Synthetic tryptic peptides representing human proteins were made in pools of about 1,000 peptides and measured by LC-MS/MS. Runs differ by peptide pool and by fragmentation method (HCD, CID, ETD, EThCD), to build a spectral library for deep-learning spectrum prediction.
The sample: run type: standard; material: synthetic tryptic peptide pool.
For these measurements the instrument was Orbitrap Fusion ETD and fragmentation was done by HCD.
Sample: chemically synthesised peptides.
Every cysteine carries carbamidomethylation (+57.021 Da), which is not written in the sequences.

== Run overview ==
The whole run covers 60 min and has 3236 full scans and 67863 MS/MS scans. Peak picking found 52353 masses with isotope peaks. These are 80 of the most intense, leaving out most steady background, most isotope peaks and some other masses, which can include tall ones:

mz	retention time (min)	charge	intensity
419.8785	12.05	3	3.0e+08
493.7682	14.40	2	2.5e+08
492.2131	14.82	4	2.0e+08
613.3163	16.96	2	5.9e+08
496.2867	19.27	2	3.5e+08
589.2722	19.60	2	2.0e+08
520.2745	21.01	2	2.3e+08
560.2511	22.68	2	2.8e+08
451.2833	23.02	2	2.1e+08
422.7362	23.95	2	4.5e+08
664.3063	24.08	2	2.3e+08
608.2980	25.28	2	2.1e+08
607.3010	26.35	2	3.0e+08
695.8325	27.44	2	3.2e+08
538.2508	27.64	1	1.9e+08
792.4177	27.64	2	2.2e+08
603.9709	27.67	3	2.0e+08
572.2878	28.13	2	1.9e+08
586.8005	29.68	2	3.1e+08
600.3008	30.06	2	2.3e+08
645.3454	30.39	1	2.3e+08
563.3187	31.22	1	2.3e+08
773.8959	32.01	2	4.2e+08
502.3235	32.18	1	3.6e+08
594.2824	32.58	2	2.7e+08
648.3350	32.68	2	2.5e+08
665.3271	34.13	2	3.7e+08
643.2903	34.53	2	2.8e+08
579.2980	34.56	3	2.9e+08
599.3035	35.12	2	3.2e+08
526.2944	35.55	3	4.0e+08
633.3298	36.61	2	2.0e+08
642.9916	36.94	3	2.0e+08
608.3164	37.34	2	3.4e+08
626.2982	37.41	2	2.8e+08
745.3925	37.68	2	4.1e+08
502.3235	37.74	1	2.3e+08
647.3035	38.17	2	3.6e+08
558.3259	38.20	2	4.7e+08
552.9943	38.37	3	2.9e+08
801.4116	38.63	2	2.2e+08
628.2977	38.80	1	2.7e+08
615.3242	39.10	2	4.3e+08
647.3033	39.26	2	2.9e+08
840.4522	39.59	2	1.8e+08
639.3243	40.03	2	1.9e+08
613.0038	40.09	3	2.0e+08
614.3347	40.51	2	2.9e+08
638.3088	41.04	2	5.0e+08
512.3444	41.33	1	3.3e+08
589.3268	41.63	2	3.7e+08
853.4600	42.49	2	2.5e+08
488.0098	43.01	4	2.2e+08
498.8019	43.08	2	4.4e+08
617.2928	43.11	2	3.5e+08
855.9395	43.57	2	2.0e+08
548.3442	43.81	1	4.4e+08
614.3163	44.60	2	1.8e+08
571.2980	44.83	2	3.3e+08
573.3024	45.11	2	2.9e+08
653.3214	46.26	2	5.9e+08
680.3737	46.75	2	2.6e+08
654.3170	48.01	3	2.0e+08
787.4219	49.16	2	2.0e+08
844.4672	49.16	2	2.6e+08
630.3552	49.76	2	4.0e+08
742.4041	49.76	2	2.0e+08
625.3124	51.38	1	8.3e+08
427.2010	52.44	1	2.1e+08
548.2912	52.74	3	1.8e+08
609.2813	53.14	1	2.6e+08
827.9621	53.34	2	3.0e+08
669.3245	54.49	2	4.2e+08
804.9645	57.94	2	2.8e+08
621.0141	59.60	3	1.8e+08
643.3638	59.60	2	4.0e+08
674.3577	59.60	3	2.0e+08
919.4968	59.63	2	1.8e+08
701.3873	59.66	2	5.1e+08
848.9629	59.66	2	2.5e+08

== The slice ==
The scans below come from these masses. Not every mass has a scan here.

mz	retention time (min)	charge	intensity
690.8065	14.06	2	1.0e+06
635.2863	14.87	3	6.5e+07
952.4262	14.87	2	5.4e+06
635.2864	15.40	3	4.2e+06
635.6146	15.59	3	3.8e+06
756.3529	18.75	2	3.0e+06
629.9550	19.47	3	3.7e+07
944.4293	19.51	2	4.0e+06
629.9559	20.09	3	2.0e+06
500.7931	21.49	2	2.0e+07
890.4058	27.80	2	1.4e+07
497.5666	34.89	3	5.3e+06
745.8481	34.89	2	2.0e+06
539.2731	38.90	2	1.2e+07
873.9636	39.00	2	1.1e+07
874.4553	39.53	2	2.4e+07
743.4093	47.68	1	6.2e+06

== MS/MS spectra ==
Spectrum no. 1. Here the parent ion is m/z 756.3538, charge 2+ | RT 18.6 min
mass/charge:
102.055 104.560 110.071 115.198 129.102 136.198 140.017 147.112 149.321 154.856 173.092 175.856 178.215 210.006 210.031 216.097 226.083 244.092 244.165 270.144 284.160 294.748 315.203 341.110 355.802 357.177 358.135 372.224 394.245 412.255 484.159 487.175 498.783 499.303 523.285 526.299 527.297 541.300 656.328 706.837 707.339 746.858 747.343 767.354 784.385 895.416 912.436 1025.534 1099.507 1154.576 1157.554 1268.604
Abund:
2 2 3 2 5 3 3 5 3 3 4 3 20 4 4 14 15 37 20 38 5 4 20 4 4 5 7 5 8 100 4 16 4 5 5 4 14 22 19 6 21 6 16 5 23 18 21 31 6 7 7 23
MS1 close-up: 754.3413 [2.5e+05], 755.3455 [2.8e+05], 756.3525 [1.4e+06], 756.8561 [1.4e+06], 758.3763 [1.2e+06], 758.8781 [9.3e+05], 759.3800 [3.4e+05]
Peak identities: immonium E (102.055), y1-H2O (129.102), y1 (147.112), a2 (216.097), b2-H2O (226.083), b2 (244.092), y3 (315.203), b3-NH3 (341.110), int. NEL (357.177), b3 (358.135), y4-H2O (394.245), y4 (412.255), b4 (487.175), y5-H2O (523.285), y5 (541.300), y6 (656.328), prec-H2O 2+ (747.343), y7-NH3 (767.354), y7 (784.385), y8-NH3 (895.416), y8 (912.436), y9 (1025.534), y10 (1154.576), y11 (1268.604)
Call: NENELQQDEPPAK
Probability: 99%

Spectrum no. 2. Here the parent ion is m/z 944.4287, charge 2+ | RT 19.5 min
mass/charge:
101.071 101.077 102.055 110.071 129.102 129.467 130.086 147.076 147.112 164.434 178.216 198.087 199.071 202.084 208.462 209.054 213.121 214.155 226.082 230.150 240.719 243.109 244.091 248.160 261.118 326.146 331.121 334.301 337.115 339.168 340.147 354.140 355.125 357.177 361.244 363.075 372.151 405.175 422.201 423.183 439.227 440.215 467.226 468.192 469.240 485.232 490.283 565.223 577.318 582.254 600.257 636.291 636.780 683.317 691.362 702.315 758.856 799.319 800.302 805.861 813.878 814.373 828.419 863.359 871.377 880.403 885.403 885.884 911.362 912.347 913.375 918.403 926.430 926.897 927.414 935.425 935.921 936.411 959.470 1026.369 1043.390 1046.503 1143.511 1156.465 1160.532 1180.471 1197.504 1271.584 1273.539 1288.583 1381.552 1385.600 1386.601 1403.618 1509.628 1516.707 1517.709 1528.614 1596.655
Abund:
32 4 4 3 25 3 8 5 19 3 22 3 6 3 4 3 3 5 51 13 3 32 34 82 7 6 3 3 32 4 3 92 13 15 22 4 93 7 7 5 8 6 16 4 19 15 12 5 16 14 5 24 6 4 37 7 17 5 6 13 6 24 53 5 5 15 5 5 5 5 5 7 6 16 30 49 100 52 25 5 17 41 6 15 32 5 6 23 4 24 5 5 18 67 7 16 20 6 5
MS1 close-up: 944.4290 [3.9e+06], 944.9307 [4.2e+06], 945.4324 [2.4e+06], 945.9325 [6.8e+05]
Peak identities: immonium Q (101.071), a1 (102.055), immonium H (110.071), y1-H2O (129.102), y1-NH3 (130.086), y1 (147.112), int. NS (202.084), b2-H2O (226.082), y2-H2O (230.150), int. NQ (243.109), b2 (244.091), y2 (248.160), int. NSE (331.121), b3-H2O (354.140), b3-NH3 (355.125), int. QID (357.177), y3 (361.244), b3 (372.151), b4-H2O (467.226), b4 (485.232), y4 (490.283), y5 (577.318), b5-H2O (582.254), b5 (600.257), y11-NH3 2+ (636.291), y6 (691.362), y12 2+ (702.315), y13 2+ (758.856), y14-H2O 2+ (813.878), y14-NH3 2+ (814.373), y7 (828.419), b15 2+ (871.377), prec-H2O 2+ (935.425), prec-NH3 2+ (935.921), prec-NH3 2+ iso1 (936.411), y8 (959.470), y9 (1046.503), y10-NH3 (1143.511), y10 (1160.532), b10-NH3 (1180.471), b10 (1197.504), y11-NH3 (1271.584), y11 (1288.583), b12-NH3 (1381.552), y12-H2O (1385.600), y12-NH3 (1386.601), y12 (1403.618), y13 (1516.707), y13 iso1 (1517.709)
Call: ENQIDQNSMHNSEITK
Probability: 99%

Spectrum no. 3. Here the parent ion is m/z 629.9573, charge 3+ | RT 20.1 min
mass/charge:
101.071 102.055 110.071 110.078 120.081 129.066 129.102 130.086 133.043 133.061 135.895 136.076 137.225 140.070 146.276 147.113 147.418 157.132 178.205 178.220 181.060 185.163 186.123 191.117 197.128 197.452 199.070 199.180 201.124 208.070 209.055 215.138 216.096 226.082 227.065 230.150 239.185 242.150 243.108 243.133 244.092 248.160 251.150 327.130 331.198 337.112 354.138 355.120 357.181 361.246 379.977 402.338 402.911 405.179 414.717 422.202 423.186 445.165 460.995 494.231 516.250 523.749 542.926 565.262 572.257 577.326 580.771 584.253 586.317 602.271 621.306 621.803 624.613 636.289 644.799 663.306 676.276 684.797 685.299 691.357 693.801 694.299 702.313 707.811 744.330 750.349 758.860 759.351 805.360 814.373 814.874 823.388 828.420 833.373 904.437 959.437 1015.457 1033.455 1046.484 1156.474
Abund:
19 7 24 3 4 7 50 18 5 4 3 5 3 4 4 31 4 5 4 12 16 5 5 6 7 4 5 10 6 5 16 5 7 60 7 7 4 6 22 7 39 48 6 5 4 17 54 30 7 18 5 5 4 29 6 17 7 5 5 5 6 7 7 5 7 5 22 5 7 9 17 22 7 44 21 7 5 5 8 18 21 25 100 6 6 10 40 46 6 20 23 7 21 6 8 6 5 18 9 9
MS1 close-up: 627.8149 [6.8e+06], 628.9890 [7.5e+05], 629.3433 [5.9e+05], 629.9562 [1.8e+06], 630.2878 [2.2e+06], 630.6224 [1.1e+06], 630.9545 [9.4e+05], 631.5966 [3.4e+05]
Same neutral mass as scan 2, at another charge. Recurring here: that scan's y2, y3, y5, y6, y7, y9, y12 2+ and y13 2+.
Peak identities: immonium Q (101.071), a1 (102.055), immonium H (110.071), y1-H2O (129.102), y1-NH3 (130.086), y1 (147.113), int. IT-H2O (197.128), int. IT (215.138), a2 (216.096), b2-H2O (226.082), b2-NH3 (227.065), y2-H2O (230.150), int. QI (242.150), int. NQ (243.108), int. EI (243.133), b2 (244.092), y2 (248.160), b3-H2O (354.138), b3-NH3 (355.120), int. QID (357.181), y3 (361.246), y7 2+ (414.717), int. DQNS (445.165), y9 2+ (523.749), y10-NH3 2+ (572.257), y5 (577.326), y10 2+ (580.771), y11-NH3 2+ (636.289), y11 2+ (644.799), y6 (691.357), y12-NH3 2+ (693.801), y12-NH3 2+ iso1 (694.299), y12 2+ (702.313), y13-NH3 2+ (750.349), y13 2+ (758.860), y13 2+ iso1 (759.351), y14-NH3 2+ (814.373), y14-NH3 2+ iso1 (814.874), y7 (828.420), y9 (1046.484)
Call: ENQIDQNSMHNSEITK
Probability: 99%

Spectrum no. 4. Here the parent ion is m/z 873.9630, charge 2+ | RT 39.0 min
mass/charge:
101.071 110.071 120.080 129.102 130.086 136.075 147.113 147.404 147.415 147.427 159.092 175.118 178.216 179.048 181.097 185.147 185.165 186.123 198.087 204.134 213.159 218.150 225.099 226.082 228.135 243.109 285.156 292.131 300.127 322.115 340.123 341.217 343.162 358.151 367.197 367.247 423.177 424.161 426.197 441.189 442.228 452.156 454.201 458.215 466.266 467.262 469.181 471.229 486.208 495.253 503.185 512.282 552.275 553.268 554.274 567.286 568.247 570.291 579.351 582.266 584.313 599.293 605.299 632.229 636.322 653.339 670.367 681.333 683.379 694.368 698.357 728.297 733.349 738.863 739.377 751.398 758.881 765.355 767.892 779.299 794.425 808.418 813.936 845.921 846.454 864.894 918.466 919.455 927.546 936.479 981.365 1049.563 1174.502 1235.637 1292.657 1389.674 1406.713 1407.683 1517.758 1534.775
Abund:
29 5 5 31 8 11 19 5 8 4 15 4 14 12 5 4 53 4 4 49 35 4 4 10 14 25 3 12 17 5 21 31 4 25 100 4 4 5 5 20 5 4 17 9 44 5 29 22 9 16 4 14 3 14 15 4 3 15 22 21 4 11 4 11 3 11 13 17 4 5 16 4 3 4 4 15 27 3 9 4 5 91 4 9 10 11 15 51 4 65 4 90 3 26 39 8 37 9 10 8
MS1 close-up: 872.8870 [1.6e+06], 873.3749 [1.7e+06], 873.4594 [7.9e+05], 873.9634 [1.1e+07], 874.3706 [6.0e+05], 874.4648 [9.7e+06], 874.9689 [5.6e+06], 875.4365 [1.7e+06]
Peak identities: immonium Q (101.071), y1-H2O (129.102), y1-NH3 (130.086), immonium Y (136.075), y1 (147.113), immonium W (159.092), a2 (185.165), y2-H2O (186.123), y2 (204.134), b2 (213.159), int. VQ (228.135), int. QN (243.109), int. QNG (300.127), b3 (341.217), int. GGDI (343.162), int. NGW (358.151), y3 (367.197), y4 (466.266), y4 iso1 (467.262), int. NGWI (471.229), int. QNGW (486.208), b5-NH3 (495.253), b5 (512.282), y5 (579.351), a6 (670.367), b6-NH3 (681.333), y6 (694.368), b6 (698.357), y7 (751.398), y14-H2O 2+ (758.881), y14 2+ (767.892), b7-NH3 (794.425), y8 (808.418), y9-H2O (918.466), y9-NH3 (919.455), y9 (936.479), y10 (1049.563), y11 (1235.637), y12 (1292.657), y13-NH3 (1389.674), y13 (1406.713), y14 (1534.775)
Call: IVQNGWIQGGDIVYGK
Probability: 99%

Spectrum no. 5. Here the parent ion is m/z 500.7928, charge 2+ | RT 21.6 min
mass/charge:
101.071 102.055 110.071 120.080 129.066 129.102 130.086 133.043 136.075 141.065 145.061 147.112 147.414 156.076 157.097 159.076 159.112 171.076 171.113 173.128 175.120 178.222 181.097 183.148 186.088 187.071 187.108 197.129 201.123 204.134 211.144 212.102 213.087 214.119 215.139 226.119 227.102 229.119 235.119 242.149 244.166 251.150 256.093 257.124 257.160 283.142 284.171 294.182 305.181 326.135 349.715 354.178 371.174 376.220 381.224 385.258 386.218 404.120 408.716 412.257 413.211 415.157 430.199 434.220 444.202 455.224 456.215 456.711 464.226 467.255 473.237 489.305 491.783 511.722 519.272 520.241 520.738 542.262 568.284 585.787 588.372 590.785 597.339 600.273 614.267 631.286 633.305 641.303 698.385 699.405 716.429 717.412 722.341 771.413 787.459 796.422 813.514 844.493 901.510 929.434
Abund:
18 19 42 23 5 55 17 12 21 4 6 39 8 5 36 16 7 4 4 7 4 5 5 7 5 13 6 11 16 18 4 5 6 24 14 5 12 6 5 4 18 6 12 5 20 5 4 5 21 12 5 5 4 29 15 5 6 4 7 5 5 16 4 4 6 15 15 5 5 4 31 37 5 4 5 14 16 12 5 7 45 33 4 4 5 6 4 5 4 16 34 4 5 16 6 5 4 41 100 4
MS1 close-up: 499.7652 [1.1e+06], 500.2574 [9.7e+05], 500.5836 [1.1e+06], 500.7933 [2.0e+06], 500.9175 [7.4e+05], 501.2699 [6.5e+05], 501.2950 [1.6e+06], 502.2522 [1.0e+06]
Peak identities: immonium Q (101.071), int. GA (129.066), a2 (129.102), y1-NH3 (130.086), int. TG-H2O (141.065), y1 (147.112), b2 (157.097), int. TG (159.076), int. GGA (186.088), y2-NH3 (187.108), y2 (204.134), b3 (214.119), int. GAQ (257.124), y3 (305.181), y7-H2O 2+ (349.715), y4 (376.220), int. AQVL (412.257), b5 (413.211), y5 (489.305), prec-H2O 2+ (491.783), y6 (588.372), y7-NH3 (699.405), y7 (716.429), y8 (787.459), y9 (844.493), y10 (901.510)
Call: VGGAQVLATGK
Probability: 99%

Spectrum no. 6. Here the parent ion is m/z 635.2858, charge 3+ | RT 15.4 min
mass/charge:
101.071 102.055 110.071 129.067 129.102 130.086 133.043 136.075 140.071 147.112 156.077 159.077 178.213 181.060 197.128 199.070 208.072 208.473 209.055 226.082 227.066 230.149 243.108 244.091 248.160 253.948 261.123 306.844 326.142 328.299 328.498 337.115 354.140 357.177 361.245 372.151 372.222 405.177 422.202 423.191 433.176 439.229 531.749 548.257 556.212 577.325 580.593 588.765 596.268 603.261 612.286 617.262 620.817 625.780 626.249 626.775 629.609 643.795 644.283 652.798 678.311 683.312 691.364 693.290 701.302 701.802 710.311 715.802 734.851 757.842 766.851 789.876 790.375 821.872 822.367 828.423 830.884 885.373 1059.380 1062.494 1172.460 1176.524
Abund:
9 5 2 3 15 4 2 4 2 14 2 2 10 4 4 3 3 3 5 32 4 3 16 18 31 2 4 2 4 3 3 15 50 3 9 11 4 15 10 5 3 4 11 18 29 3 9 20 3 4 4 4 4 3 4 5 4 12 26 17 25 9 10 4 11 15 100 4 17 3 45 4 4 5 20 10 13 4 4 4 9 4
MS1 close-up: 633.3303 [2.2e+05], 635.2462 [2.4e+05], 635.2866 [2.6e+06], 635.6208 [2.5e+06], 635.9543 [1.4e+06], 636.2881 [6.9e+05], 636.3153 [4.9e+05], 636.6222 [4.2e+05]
Compared with scan 3, this peptide measures about 15.99 Da heavier. Recurring here: that scan's b2, y1, y2, y3, y5, y6 and y7. Moved by the same mass, divided by the ion's charge: that scan's y9 to 1062.494, y9 2+ to 531.749, y10 2+ to 588.765, y11 2+ to 652.798, y12 2+ to 710.311.
Peak identities: immonium Q (101.071), a1 (102.055), immonium H (110.071), y1-H2O (129.102), y1-NH3 (130.086), y1 (147.112), b2-H2O (226.082), b2-NH3 (227.066), y2-H2O (230.149), int. NQ (243.108), b2 (244.091), y2 (248.160), b3-H2O (354.140), int. QID (357.177), y3 (361.245), b3 (372.151), y9 2+ (531.749), y5 (577.325), y10 2+ (588.765), prec-NH3 3+ (629.609), y11-H2O 2+ (643.795), y11-NH3 2+ (644.283), y11 2+ (652.798), y12-CH4SO 2+ (678.311), y6 (691.364), y12-H2O 2+ (701.302), y12-NH3 2+ (701.802), y12 2+ (710.311), y13-CH4SO 2+ (734.851), y13-H2O 2+ (757.842), y13 2+ (766.851), y14-H2O 2+ (821.872), y14-NH3 2+ (822.367), y7 (828.423), y14 2+ (830.884), y9 (1062.494), y10 (1176.524)
Call: ENQIDQNSM(+15.99)HNSEITK
Probability: 99%

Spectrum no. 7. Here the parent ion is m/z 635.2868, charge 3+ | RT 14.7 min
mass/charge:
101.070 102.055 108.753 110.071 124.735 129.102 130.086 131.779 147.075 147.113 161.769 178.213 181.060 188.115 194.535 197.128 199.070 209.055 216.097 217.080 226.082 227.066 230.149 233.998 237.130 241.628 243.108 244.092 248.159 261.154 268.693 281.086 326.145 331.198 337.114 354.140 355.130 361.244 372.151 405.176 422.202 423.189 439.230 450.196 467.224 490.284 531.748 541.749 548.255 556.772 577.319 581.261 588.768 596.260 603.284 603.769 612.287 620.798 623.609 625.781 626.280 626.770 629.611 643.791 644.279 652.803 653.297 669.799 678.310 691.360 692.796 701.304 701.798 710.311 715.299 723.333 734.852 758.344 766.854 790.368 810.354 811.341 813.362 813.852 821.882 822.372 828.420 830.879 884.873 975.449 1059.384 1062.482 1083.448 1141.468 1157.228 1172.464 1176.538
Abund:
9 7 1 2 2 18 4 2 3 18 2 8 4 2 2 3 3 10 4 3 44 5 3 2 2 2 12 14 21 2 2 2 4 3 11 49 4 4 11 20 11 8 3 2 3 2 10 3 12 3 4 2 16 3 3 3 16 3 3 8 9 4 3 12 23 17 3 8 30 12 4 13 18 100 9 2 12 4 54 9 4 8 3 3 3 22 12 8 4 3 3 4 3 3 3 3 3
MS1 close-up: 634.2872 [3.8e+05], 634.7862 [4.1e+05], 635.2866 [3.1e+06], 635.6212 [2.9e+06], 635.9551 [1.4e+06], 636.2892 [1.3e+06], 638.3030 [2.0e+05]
Same precursor as scan 6. Shared peaks include scan 6's y9, y9 2+, y10, y10 2+, y11 2+, y12 2+, y13 2+ and y14 2+.
Peak identities: immonium Q (101.070), a1 (102.055), immonium H (110.071), y1-H2O (129.102), y1-NH3 (130.086), y1 (147.113), int. SE-H2O (199.070), a2 (216.097), int. SE (217.080), b2-H2O (226.082), b2-NH3 (227.066), y2-H2O (230.149), int. NQ (243.108), b2 (244.092), y2 (248.159), b3-H2O (354.140), y3 (361.244), b3 (372.151), b4-H2O (467.224), y4 (490.284), y9 2+ (531.748), y10-CH4SO 2+ (556.772), y5 (577.319), y10 2+ (588.768), y11-CH4SO 2+ (620.798), prec-NH3 3+ (629.611), y11-H2O 2+ (643.791), y11-NH3 2+ (644.279), y11 2+ (652.803), y11 2+ iso1 (653.297), y12-CH4SO 2+ (678.310), y6 (691.360), y12-H2O 2+ (701.304), y12-NH3 2+ (701.798), y12 2+ (710.311), y13-CH4SO 2+ (734.852), y13-NH3 2+ (758.344), y13 2+ (766.854), y14-H2O 2+ (821.882), y14-NH3 2+ (822.372), y7 (828.420), y14 2+ (830.879), y8 (975.449), y9 (1062.482), y10 (1176.538)
Call: ENQIDQNSM(+15.99)HNSEITK
Probability: 99%

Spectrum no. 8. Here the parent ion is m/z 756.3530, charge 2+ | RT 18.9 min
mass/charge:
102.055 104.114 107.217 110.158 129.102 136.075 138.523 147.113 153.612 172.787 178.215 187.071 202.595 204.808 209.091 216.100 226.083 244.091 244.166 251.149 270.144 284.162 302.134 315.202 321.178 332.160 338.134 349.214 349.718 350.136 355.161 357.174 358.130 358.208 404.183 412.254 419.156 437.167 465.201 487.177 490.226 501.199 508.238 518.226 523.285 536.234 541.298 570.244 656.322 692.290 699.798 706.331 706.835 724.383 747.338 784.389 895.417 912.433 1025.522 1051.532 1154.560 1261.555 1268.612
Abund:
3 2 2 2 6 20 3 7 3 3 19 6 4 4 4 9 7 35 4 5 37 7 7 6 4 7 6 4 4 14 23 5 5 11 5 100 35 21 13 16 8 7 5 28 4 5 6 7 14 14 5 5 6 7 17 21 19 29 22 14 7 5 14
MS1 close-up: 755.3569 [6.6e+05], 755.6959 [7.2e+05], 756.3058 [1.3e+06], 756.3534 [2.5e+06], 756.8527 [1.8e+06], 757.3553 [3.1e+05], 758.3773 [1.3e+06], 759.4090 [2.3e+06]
Same precursor as scan 1 and at about the same time. Recurring here: scan 1's y4, y5, y6, y7, y8, y9, y10 and y11.
Peak identities: immonium E (102.055), y1-H2O (129.102), y1 (147.113), a2 (216.100), b2-H2O (226.083), b2 (244.091), y3 (315.202), int. NEL (357.174), b3 (358.130), y4 (412.254), b4 (487.177), int. QQDE (501.199), y5-H2O (523.285), y5 (541.298), y6 (656.322), prec-H2O 2+ (747.338), y7 (784.389), y8-NH3 (895.417), y8 (912.433), y9 (1025.522), y10 (1154.560), y11 (1268.612)
Call: NENELQQDEPPAK
Probability: 99%

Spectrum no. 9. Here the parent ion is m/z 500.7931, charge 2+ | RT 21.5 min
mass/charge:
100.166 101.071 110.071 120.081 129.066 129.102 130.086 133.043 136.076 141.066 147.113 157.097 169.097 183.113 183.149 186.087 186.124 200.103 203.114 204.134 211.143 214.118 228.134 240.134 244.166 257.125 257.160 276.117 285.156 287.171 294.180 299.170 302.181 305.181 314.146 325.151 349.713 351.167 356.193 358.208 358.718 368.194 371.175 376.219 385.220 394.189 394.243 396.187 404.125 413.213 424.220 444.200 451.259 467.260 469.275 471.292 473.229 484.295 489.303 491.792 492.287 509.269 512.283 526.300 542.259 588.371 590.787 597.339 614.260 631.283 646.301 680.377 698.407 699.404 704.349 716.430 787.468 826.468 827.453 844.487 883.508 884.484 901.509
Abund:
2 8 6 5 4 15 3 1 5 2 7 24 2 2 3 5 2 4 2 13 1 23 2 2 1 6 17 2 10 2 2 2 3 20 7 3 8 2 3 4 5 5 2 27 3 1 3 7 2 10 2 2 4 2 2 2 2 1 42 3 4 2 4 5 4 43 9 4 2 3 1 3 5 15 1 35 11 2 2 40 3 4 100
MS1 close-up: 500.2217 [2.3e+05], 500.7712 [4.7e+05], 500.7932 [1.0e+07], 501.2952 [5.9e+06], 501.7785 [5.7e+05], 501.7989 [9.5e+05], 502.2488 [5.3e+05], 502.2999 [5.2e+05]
Same precursor as scan 5 and at about the same time. The peaks in common include scan 5's y3, y4, y5, y6, y7, y8, y9 and y10.
Peak identities: immonium Q (101.071), int. GA (129.066), a2 (129.102), y1-NH3 (130.086), y1 (147.113), b2 (157.097), int. GGA (186.087), a3 (186.124), int. AQ (200.103), y2 (204.134), b3 (214.118), int. QV (228.134), int. GAQ (257.125), a4 (257.160), b4 (285.156), y3-H2O (287.171), int. AQV (299.170), y3 (305.181), int. GGAQ (314.146), y7-H2O 2+ (349.713), int. GAQV (356.193), y4-H2O (358.208), y7 2+ (358.718), y4 (376.219), a5 (385.220), b5-NH3 (396.187), b5 (413.213), y10 2+ (451.259), y5-H2O (471.292), a6 (484.295), y5 (489.303), prec-H2O 2+ (491.792), prec-H2O 2+ iso1 (492.287), b6 (512.283), y6 (588.371), y7-NH3 (699.404), y7 (716.430), y8 (787.468), y9 (844.487), y10-NH3 (884.484), y10 (901.509)
Call: VGGAQVLATGK
Probability: 99%

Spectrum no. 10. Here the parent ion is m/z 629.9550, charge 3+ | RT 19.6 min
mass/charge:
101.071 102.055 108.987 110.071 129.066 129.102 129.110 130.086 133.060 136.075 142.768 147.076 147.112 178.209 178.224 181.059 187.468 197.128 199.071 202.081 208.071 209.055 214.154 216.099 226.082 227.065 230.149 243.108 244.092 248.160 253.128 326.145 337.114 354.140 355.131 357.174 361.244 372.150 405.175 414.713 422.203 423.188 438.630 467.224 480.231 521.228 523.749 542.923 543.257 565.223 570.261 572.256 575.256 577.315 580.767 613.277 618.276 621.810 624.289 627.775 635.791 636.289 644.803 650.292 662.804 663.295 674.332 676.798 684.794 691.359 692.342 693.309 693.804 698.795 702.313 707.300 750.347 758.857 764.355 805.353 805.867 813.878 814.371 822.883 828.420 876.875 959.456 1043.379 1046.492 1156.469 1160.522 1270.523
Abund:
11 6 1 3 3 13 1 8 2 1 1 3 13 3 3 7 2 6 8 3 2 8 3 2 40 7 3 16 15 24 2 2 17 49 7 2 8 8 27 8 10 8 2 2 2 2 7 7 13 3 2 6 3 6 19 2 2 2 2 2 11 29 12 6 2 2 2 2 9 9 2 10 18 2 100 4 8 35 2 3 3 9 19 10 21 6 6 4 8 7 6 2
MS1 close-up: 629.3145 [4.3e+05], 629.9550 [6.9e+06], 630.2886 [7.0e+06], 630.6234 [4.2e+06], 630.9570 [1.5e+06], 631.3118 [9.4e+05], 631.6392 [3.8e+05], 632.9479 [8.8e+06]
Same neutral mass as scan 2, at another charge and at about the same time. Recurring here: that scan's y5, y6, y7, y8, y9, y10, y12 2+ and y13 2+.
Peak identities: immonium Q (101.071), a1 (102.055), immonium H (110.071), y1-H2O (129.102), y1-NH3 (130.086), y1 (147.112), int. NS (202.081), a2 (216.099), b2-H2O (226.082), b2-NH3 (227.065), y2-H2O (230.149), int. NQ (243.108), b2 (244.092), y2 (248.160), b3-H2O (354.140), int. QID (357.174), y3 (361.244), b3 (372.150), y7 2+ (414.713), b4-H2O (467.224), y8 2+ (480.231), y9 2+ (523.749), y10-NH3 2+ (572.256), y5 (577.315), y10 2+ (580.767), y11-H2O 2+ (635.791), y11-NH3 2+ (636.289), y11 2+ (644.803), y6-NH3 (674.332), y6 (691.359), y12-H2O 2+ (693.309), y12-NH3 2+ (693.804), y12 2+ (702.313), y13-NH3 2+ (750.347), y13 2+ (758.857), y14-H2O 2+ (813.878), y14-NH3 2+ (814.371), y14 2+ (822.883), y7 (828.420), y8 (959.456), y9 (1046.492), y10 (1160.522)
Call: ENQIDQNSMHNSEITK
Probability: 99%

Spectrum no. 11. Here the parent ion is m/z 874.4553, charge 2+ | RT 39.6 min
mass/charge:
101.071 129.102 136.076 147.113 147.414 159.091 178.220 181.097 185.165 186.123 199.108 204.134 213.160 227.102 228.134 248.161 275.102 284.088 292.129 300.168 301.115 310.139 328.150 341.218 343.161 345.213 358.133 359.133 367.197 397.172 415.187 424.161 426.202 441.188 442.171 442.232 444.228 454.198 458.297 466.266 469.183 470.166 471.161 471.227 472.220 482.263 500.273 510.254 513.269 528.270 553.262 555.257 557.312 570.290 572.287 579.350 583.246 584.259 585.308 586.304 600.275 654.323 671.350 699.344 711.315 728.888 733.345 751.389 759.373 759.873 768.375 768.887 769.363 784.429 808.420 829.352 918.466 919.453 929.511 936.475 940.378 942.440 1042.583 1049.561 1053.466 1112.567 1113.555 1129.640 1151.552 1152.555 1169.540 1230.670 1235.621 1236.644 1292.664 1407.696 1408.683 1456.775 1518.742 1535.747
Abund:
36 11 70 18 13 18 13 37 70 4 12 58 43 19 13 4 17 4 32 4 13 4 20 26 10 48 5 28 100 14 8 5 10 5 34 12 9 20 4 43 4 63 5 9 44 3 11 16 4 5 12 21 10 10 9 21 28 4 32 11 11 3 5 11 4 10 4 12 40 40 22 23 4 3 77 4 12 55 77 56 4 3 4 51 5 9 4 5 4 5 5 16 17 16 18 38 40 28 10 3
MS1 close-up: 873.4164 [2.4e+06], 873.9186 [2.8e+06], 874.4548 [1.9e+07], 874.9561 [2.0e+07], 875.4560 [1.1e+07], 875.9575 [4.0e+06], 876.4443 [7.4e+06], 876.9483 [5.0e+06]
Compared with scan 4, this peptide measures about 0.98 Da heavier. The peaks in common include that scan's y3, y4, y5, y7, y8, y9, y10 and y12. Shifted by that mass, divided by the ion's charge: scan 4's b5 to 513.269, b6 to 699.344, y13 to 1407.696, y14 to 1535.747, y14 2+ to 768.375.
Peak identities: immonium Q (101.071), y1-H2O (129.102), immonium Y (136.076), y1 (147.113), immonium W (159.091), a2 (185.165), y2-H2O (186.123), y2 (204.134), b2 (213.160), int. VQ (228.134), int. WI (300.168), int. QN(+0.98)G (301.115), b3 (341.218), int. VQN(+0.98) (343.161), int. QGGD (358.133), int. N(+0.98)GW (359.133), y3 (367.197), y4 (466.266), int. N(+0.98)GWI (472.220), b5 (513.269), y5 (579.350), a6 (671.350), b6 (699.344), y7 (751.389), y14-H2O 2+ (759.373), y14-NH3 2+ (759.873), y14 2+ (768.375), y14 2+ iso1 (768.887), y8 (808.420), y9-H2O (918.466), y9-NH3 (919.453), y9 (936.475), y10 (1049.561), b11-H2O (1151.552), b11-H2O iso1 (1152.555), y12 (1292.664), y13 (1407.696), y13 iso1 (1408.683), y14 (1535.747)
Call: IVQN(+0.98)GWIQGGDIVYGK
Probability: 99%

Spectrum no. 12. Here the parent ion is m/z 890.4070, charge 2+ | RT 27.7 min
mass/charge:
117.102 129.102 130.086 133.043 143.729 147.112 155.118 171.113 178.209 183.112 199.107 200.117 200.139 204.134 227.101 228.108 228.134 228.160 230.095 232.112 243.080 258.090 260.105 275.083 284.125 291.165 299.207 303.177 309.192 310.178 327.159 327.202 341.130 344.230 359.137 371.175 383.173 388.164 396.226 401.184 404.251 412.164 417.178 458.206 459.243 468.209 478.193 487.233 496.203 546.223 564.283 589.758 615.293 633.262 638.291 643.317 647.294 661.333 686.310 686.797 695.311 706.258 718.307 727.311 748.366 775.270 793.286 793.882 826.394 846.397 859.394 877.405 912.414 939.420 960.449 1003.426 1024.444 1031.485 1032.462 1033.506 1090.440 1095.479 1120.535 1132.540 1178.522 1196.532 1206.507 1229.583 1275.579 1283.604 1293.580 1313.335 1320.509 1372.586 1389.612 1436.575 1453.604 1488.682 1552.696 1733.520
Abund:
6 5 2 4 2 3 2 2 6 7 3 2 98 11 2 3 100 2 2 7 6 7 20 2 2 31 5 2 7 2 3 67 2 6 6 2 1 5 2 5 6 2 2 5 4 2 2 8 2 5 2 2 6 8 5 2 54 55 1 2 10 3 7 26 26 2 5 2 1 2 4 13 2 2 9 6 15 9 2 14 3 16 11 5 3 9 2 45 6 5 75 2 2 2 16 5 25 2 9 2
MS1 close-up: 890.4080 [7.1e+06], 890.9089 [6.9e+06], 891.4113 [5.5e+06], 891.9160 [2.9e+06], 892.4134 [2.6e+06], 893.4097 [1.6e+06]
Peak identities: y1-H2O (129.102), y1-NH3 (130.086), immonium C(cam) (133.043), y1 (147.112), int. PT-CO (171.113), int. PT (199.107), a2 (200.139), y2 (204.134), b2 (228.134), int. CP-CO (230.095), int. VC-CO (232.112), int. CP (258.090), int. VC (260.105), y3 (291.165), a3 (299.207), b3-H2O (309.192), b3-NH3 (310.178), b3 (327.202), int. CPT-H2O (341.130), int. CPT (359.137), int. PCI (371.175), y4 (404.251), int. PTAM(+15.99) (417.178), int. VCPT (458.206), a4 (459.243), b4 (487.233), int. PTAM(+15.99)E (546.223), y5 (564.283), y11-H2O 2+ (589.758), y12-CH4SO 2+ (615.293), int. PTAM(+15.99)ES (633.262), y12-H2O 2+ (638.291), y6-H2O (643.317), y12 2+ (647.294), y6 (661.333), y13-CH4SO 2+ (695.311), y13-H2O 2+ (718.307), y13 2+ (727.311), y7 (748.366), y8-H2O (859.394), y8 (877.405), y9-CH4SO (960.449), y9 (1024.444), y10-CH4SO (1031.485), y10 (1095.479), y11-CH4SO (1132.540), y11-H2O (1178.522), y11 (1196.532), y12-CH4SO (1229.583), y12-H2O (1275.579), y12 (1293.580), y13-CH4SO (1389.612), y13-NH3 (1436.575), y13 (1453.604), y14-CH4SO (1488.682), y14 (1552.696)
Call: NIVCPTAM(+15.99)ESPCISGK
Probability: 99%

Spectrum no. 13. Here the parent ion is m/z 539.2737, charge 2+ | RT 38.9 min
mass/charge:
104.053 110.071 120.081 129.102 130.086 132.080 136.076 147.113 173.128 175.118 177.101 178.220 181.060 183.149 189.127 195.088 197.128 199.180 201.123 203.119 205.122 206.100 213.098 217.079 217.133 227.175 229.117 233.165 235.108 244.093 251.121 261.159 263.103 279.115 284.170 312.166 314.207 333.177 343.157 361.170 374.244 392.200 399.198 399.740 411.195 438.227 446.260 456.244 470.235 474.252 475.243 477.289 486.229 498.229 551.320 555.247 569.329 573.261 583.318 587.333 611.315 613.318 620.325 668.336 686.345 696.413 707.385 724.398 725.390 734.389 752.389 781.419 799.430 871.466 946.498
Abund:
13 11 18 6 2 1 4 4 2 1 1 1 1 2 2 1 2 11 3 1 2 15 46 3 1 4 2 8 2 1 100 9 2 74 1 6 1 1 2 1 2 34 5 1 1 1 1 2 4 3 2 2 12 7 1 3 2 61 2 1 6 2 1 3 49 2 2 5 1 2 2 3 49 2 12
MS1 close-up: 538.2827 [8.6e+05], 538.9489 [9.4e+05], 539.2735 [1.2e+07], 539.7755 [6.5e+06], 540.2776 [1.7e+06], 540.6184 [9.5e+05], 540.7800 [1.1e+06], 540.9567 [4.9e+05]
Peak identities: immonium M (104.053), immonium H (110.071), immonium F (120.081), int. IS-CO (173.128), y2-H2O (195.088), int. LI-CO (199.180), int. IS (201.123), y2 (213.098), int. LI (227.175), int. FL-CO (233.165), a2 (251.121), int. FL (261.159), b2 (279.115), y3 (312.166), int. LIS (314.207), int. SSSV (361.170), int. FLI (374.244), b3 (392.200), y4 (399.198), int. SSVH (411.195), y5 (486.229), y6-H2O (555.247), y6 (573.261), y7-H2O (668.336), y7 (686.345), y8-H2O (781.419), y8 (799.430), y9 (946.498)
Call: MFLISSSVHG
Probability: 99%

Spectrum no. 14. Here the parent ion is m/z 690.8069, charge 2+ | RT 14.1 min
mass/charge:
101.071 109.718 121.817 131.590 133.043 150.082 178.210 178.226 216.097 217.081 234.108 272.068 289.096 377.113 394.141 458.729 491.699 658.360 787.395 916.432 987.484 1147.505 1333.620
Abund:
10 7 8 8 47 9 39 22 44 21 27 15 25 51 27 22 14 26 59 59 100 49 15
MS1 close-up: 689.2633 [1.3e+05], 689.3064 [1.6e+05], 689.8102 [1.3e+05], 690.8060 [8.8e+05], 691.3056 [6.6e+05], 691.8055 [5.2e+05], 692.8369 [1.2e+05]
Peak identities: immonium Q (101.071), immonium C(cam) (133.043), y2-H2O (216.097), y2-NH3 (217.081), y2 (234.108), int. CQ (289.096), y3-NH3 (377.113), y3 (394.141), b8 2+ (458.729), b6 (658.360), b7 (787.395), b8 (916.432), b9 (987.484), b10 (1147.505)
Call: KQNSSIEEACQS
Probability: 90%

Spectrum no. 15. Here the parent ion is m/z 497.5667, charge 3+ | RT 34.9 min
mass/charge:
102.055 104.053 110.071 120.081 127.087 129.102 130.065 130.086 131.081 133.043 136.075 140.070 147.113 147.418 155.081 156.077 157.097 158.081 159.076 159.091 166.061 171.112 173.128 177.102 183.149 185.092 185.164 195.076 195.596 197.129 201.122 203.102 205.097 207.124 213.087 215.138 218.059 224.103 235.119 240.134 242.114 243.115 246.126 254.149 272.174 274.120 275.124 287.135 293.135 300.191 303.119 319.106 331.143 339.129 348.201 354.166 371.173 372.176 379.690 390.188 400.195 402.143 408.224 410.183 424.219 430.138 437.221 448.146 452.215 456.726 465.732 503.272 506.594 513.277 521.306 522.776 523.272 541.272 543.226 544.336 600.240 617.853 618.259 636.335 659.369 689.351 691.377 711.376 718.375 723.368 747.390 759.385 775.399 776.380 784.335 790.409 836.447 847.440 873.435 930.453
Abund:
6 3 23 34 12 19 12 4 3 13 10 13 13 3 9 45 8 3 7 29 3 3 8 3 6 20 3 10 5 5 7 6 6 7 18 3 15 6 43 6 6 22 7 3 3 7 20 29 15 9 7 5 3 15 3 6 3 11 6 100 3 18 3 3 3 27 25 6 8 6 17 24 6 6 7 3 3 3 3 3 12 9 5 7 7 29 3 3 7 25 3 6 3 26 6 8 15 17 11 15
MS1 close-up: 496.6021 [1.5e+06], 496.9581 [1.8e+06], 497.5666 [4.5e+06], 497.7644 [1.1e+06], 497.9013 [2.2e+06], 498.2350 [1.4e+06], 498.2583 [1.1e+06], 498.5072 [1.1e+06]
Peak identities: a1 (102.055), immonium H (110.071), int. GP-CO (127.087), int. TG-CO (131.081), immonium C(cam) (133.043), int. GP (155.081), y1 (156.077), int. PS-CO (157.097), int. TG (159.076), immonium W (159.091), int. LG (171.112), int. PS (185.092), y3 2+ (195.596), a2 (203.102), int. PH-CO (207.124), b2-H2O (213.087), int. GC (218.059), int. GPS-H2O (224.103), int. PH (235.119), int. GPS (242.114), int. CL-CO (246.126), int. CL (274.120), y2-H2O (275.124), y2 (293.135), int. TGC (319.106), int. GCL (331.143), int. LPH (348.201), int. PSW (371.173), y3-H2O (372.176), y6-H2O 2+ (379.690), y3 (390.188), b4-H2O (430.138), y7 2+ (437.221), b4 (448.146), y8-H2O 2+ (456.726), y8 2+ (465.732), y4 (503.272), b5-H2O (543.226), b6-H2O (600.240), b6 (618.259), y5 (689.351), int. PSWLPH (718.375), y6 (776.380), b8-H2O (784.335), y7 (873.435), y8 (930.453)
Call: ETGCLGPSWLPHH
Probability: 99%

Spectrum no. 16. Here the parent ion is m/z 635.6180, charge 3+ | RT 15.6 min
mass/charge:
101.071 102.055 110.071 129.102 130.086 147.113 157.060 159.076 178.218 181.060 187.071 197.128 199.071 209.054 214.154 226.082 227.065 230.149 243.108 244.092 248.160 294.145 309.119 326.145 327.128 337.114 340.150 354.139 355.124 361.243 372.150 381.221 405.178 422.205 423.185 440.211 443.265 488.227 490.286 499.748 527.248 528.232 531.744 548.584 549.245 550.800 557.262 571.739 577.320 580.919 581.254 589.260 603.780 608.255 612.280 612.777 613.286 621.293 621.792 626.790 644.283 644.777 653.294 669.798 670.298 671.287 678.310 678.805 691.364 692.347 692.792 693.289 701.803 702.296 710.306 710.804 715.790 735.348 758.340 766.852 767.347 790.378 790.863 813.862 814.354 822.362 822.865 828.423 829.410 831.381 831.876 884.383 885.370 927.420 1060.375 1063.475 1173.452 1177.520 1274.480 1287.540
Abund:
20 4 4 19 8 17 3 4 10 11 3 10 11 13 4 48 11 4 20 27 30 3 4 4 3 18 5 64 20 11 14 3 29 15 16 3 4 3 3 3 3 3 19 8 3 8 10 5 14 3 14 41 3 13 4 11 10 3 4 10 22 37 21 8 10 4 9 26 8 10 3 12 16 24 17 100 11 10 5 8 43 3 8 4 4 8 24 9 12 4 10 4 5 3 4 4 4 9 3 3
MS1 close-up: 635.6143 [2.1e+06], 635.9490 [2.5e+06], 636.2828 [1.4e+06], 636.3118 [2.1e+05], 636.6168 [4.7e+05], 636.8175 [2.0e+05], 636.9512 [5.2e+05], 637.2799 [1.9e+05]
Compared with scan 7, the neutral mass is about 0.99 Da heavier. The peaks in common include scan 7's y1, y2, y3, y4, y5, y6, y7 and y9 2+. Shifted by that mass, divided by the ion's charge: scan 7's y10 to 1177.520, y10 2+ to 589.260, y11 2+ to 653.294, y12 2+ to 710.804, y13 2+ to 767.347.
Peak identities: immonium Q (101.071), a1 (102.055), immonium H (110.071), y1-H2O (129.102), y1-NH3 (130.086), y1 (147.113), b2-H2O (226.082), b2-NH3 (227.065), y2-H2O (230.149), int. NQ (243.108), b2 (244.092), y2 (248.160), b3-H2O (354.139), b3-NH3 (355.124), y3 (361.243), b3 (372.150), y8 2+ (488.227), y4 (490.286), y9-CH4SO 2+ (499.748), y9 2+ (531.744), y10-CH4SO 2+ (557.262), y5 (577.320), y10 2+ (589.260), y11-CH4SO 2+ (621.293), y11-CH4SO 2+ iso1 (621.792), y11-H2O 2+ (644.283), y11-NH3 2+ (644.777), y11 2+ (653.294), y12-CH4SO 2+ (678.805), y6 (691.364), y12-H2O 2+ (701.803), y12-NH3 2+ (702.296), b6-H2O (710.306), y12 2+ (710.804), y13-CH4SO 2+ (735.348), y13-H2O 2+ (758.340), y13 2+ (767.347), y14-H2O 2+ (822.362), y14-NH3 2+ (822.865), y7 (828.423), y14 2+ (831.381), b9-NH3 (1060.375), y10 (1177.520), y11-H2O (1287.540)
Call: ENQIDQN(+0.98)SM(+15.99)HNSEITK
Probability: 50%
Other contenders: ENQIDQNSM(+15.99)HN(+0.98)SEITK [35%]
Positional isomers that this scan does not fully resolve.

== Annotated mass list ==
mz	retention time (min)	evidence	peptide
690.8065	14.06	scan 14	KQNSSIEEACQS
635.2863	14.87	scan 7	ENQIDQNSM(+15.99)HNSEITK
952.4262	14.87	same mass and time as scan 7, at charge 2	ENQIDQNSM(+15.99)HNSEITK
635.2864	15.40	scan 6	ENQIDQNSM(+15.99)HNSEITK
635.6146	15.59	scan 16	ENQIDQN(+0.98)SM(+15.99)HNSEITK (site uncertain)
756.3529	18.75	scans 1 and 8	NENELQQDEPPAK
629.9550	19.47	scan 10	ENQIDQNSMHNSEITK
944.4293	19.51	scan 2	ENQIDQNSMHNSEITK
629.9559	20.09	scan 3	ENQIDQNSMHNSEITK
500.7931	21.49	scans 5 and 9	VGGAQVLATGK
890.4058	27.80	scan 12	NIVCPTAM(+15.99)ESPCISGK
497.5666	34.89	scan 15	ETGCLGPSWLPHH
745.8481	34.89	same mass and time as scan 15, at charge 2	ETGCLGPSWLPHH
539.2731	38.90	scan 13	MFLISSSVHG
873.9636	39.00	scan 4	IVQNGWIQGGDIVYGK
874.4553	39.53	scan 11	IVQN(+0.98)GWIQGGDIVYGK
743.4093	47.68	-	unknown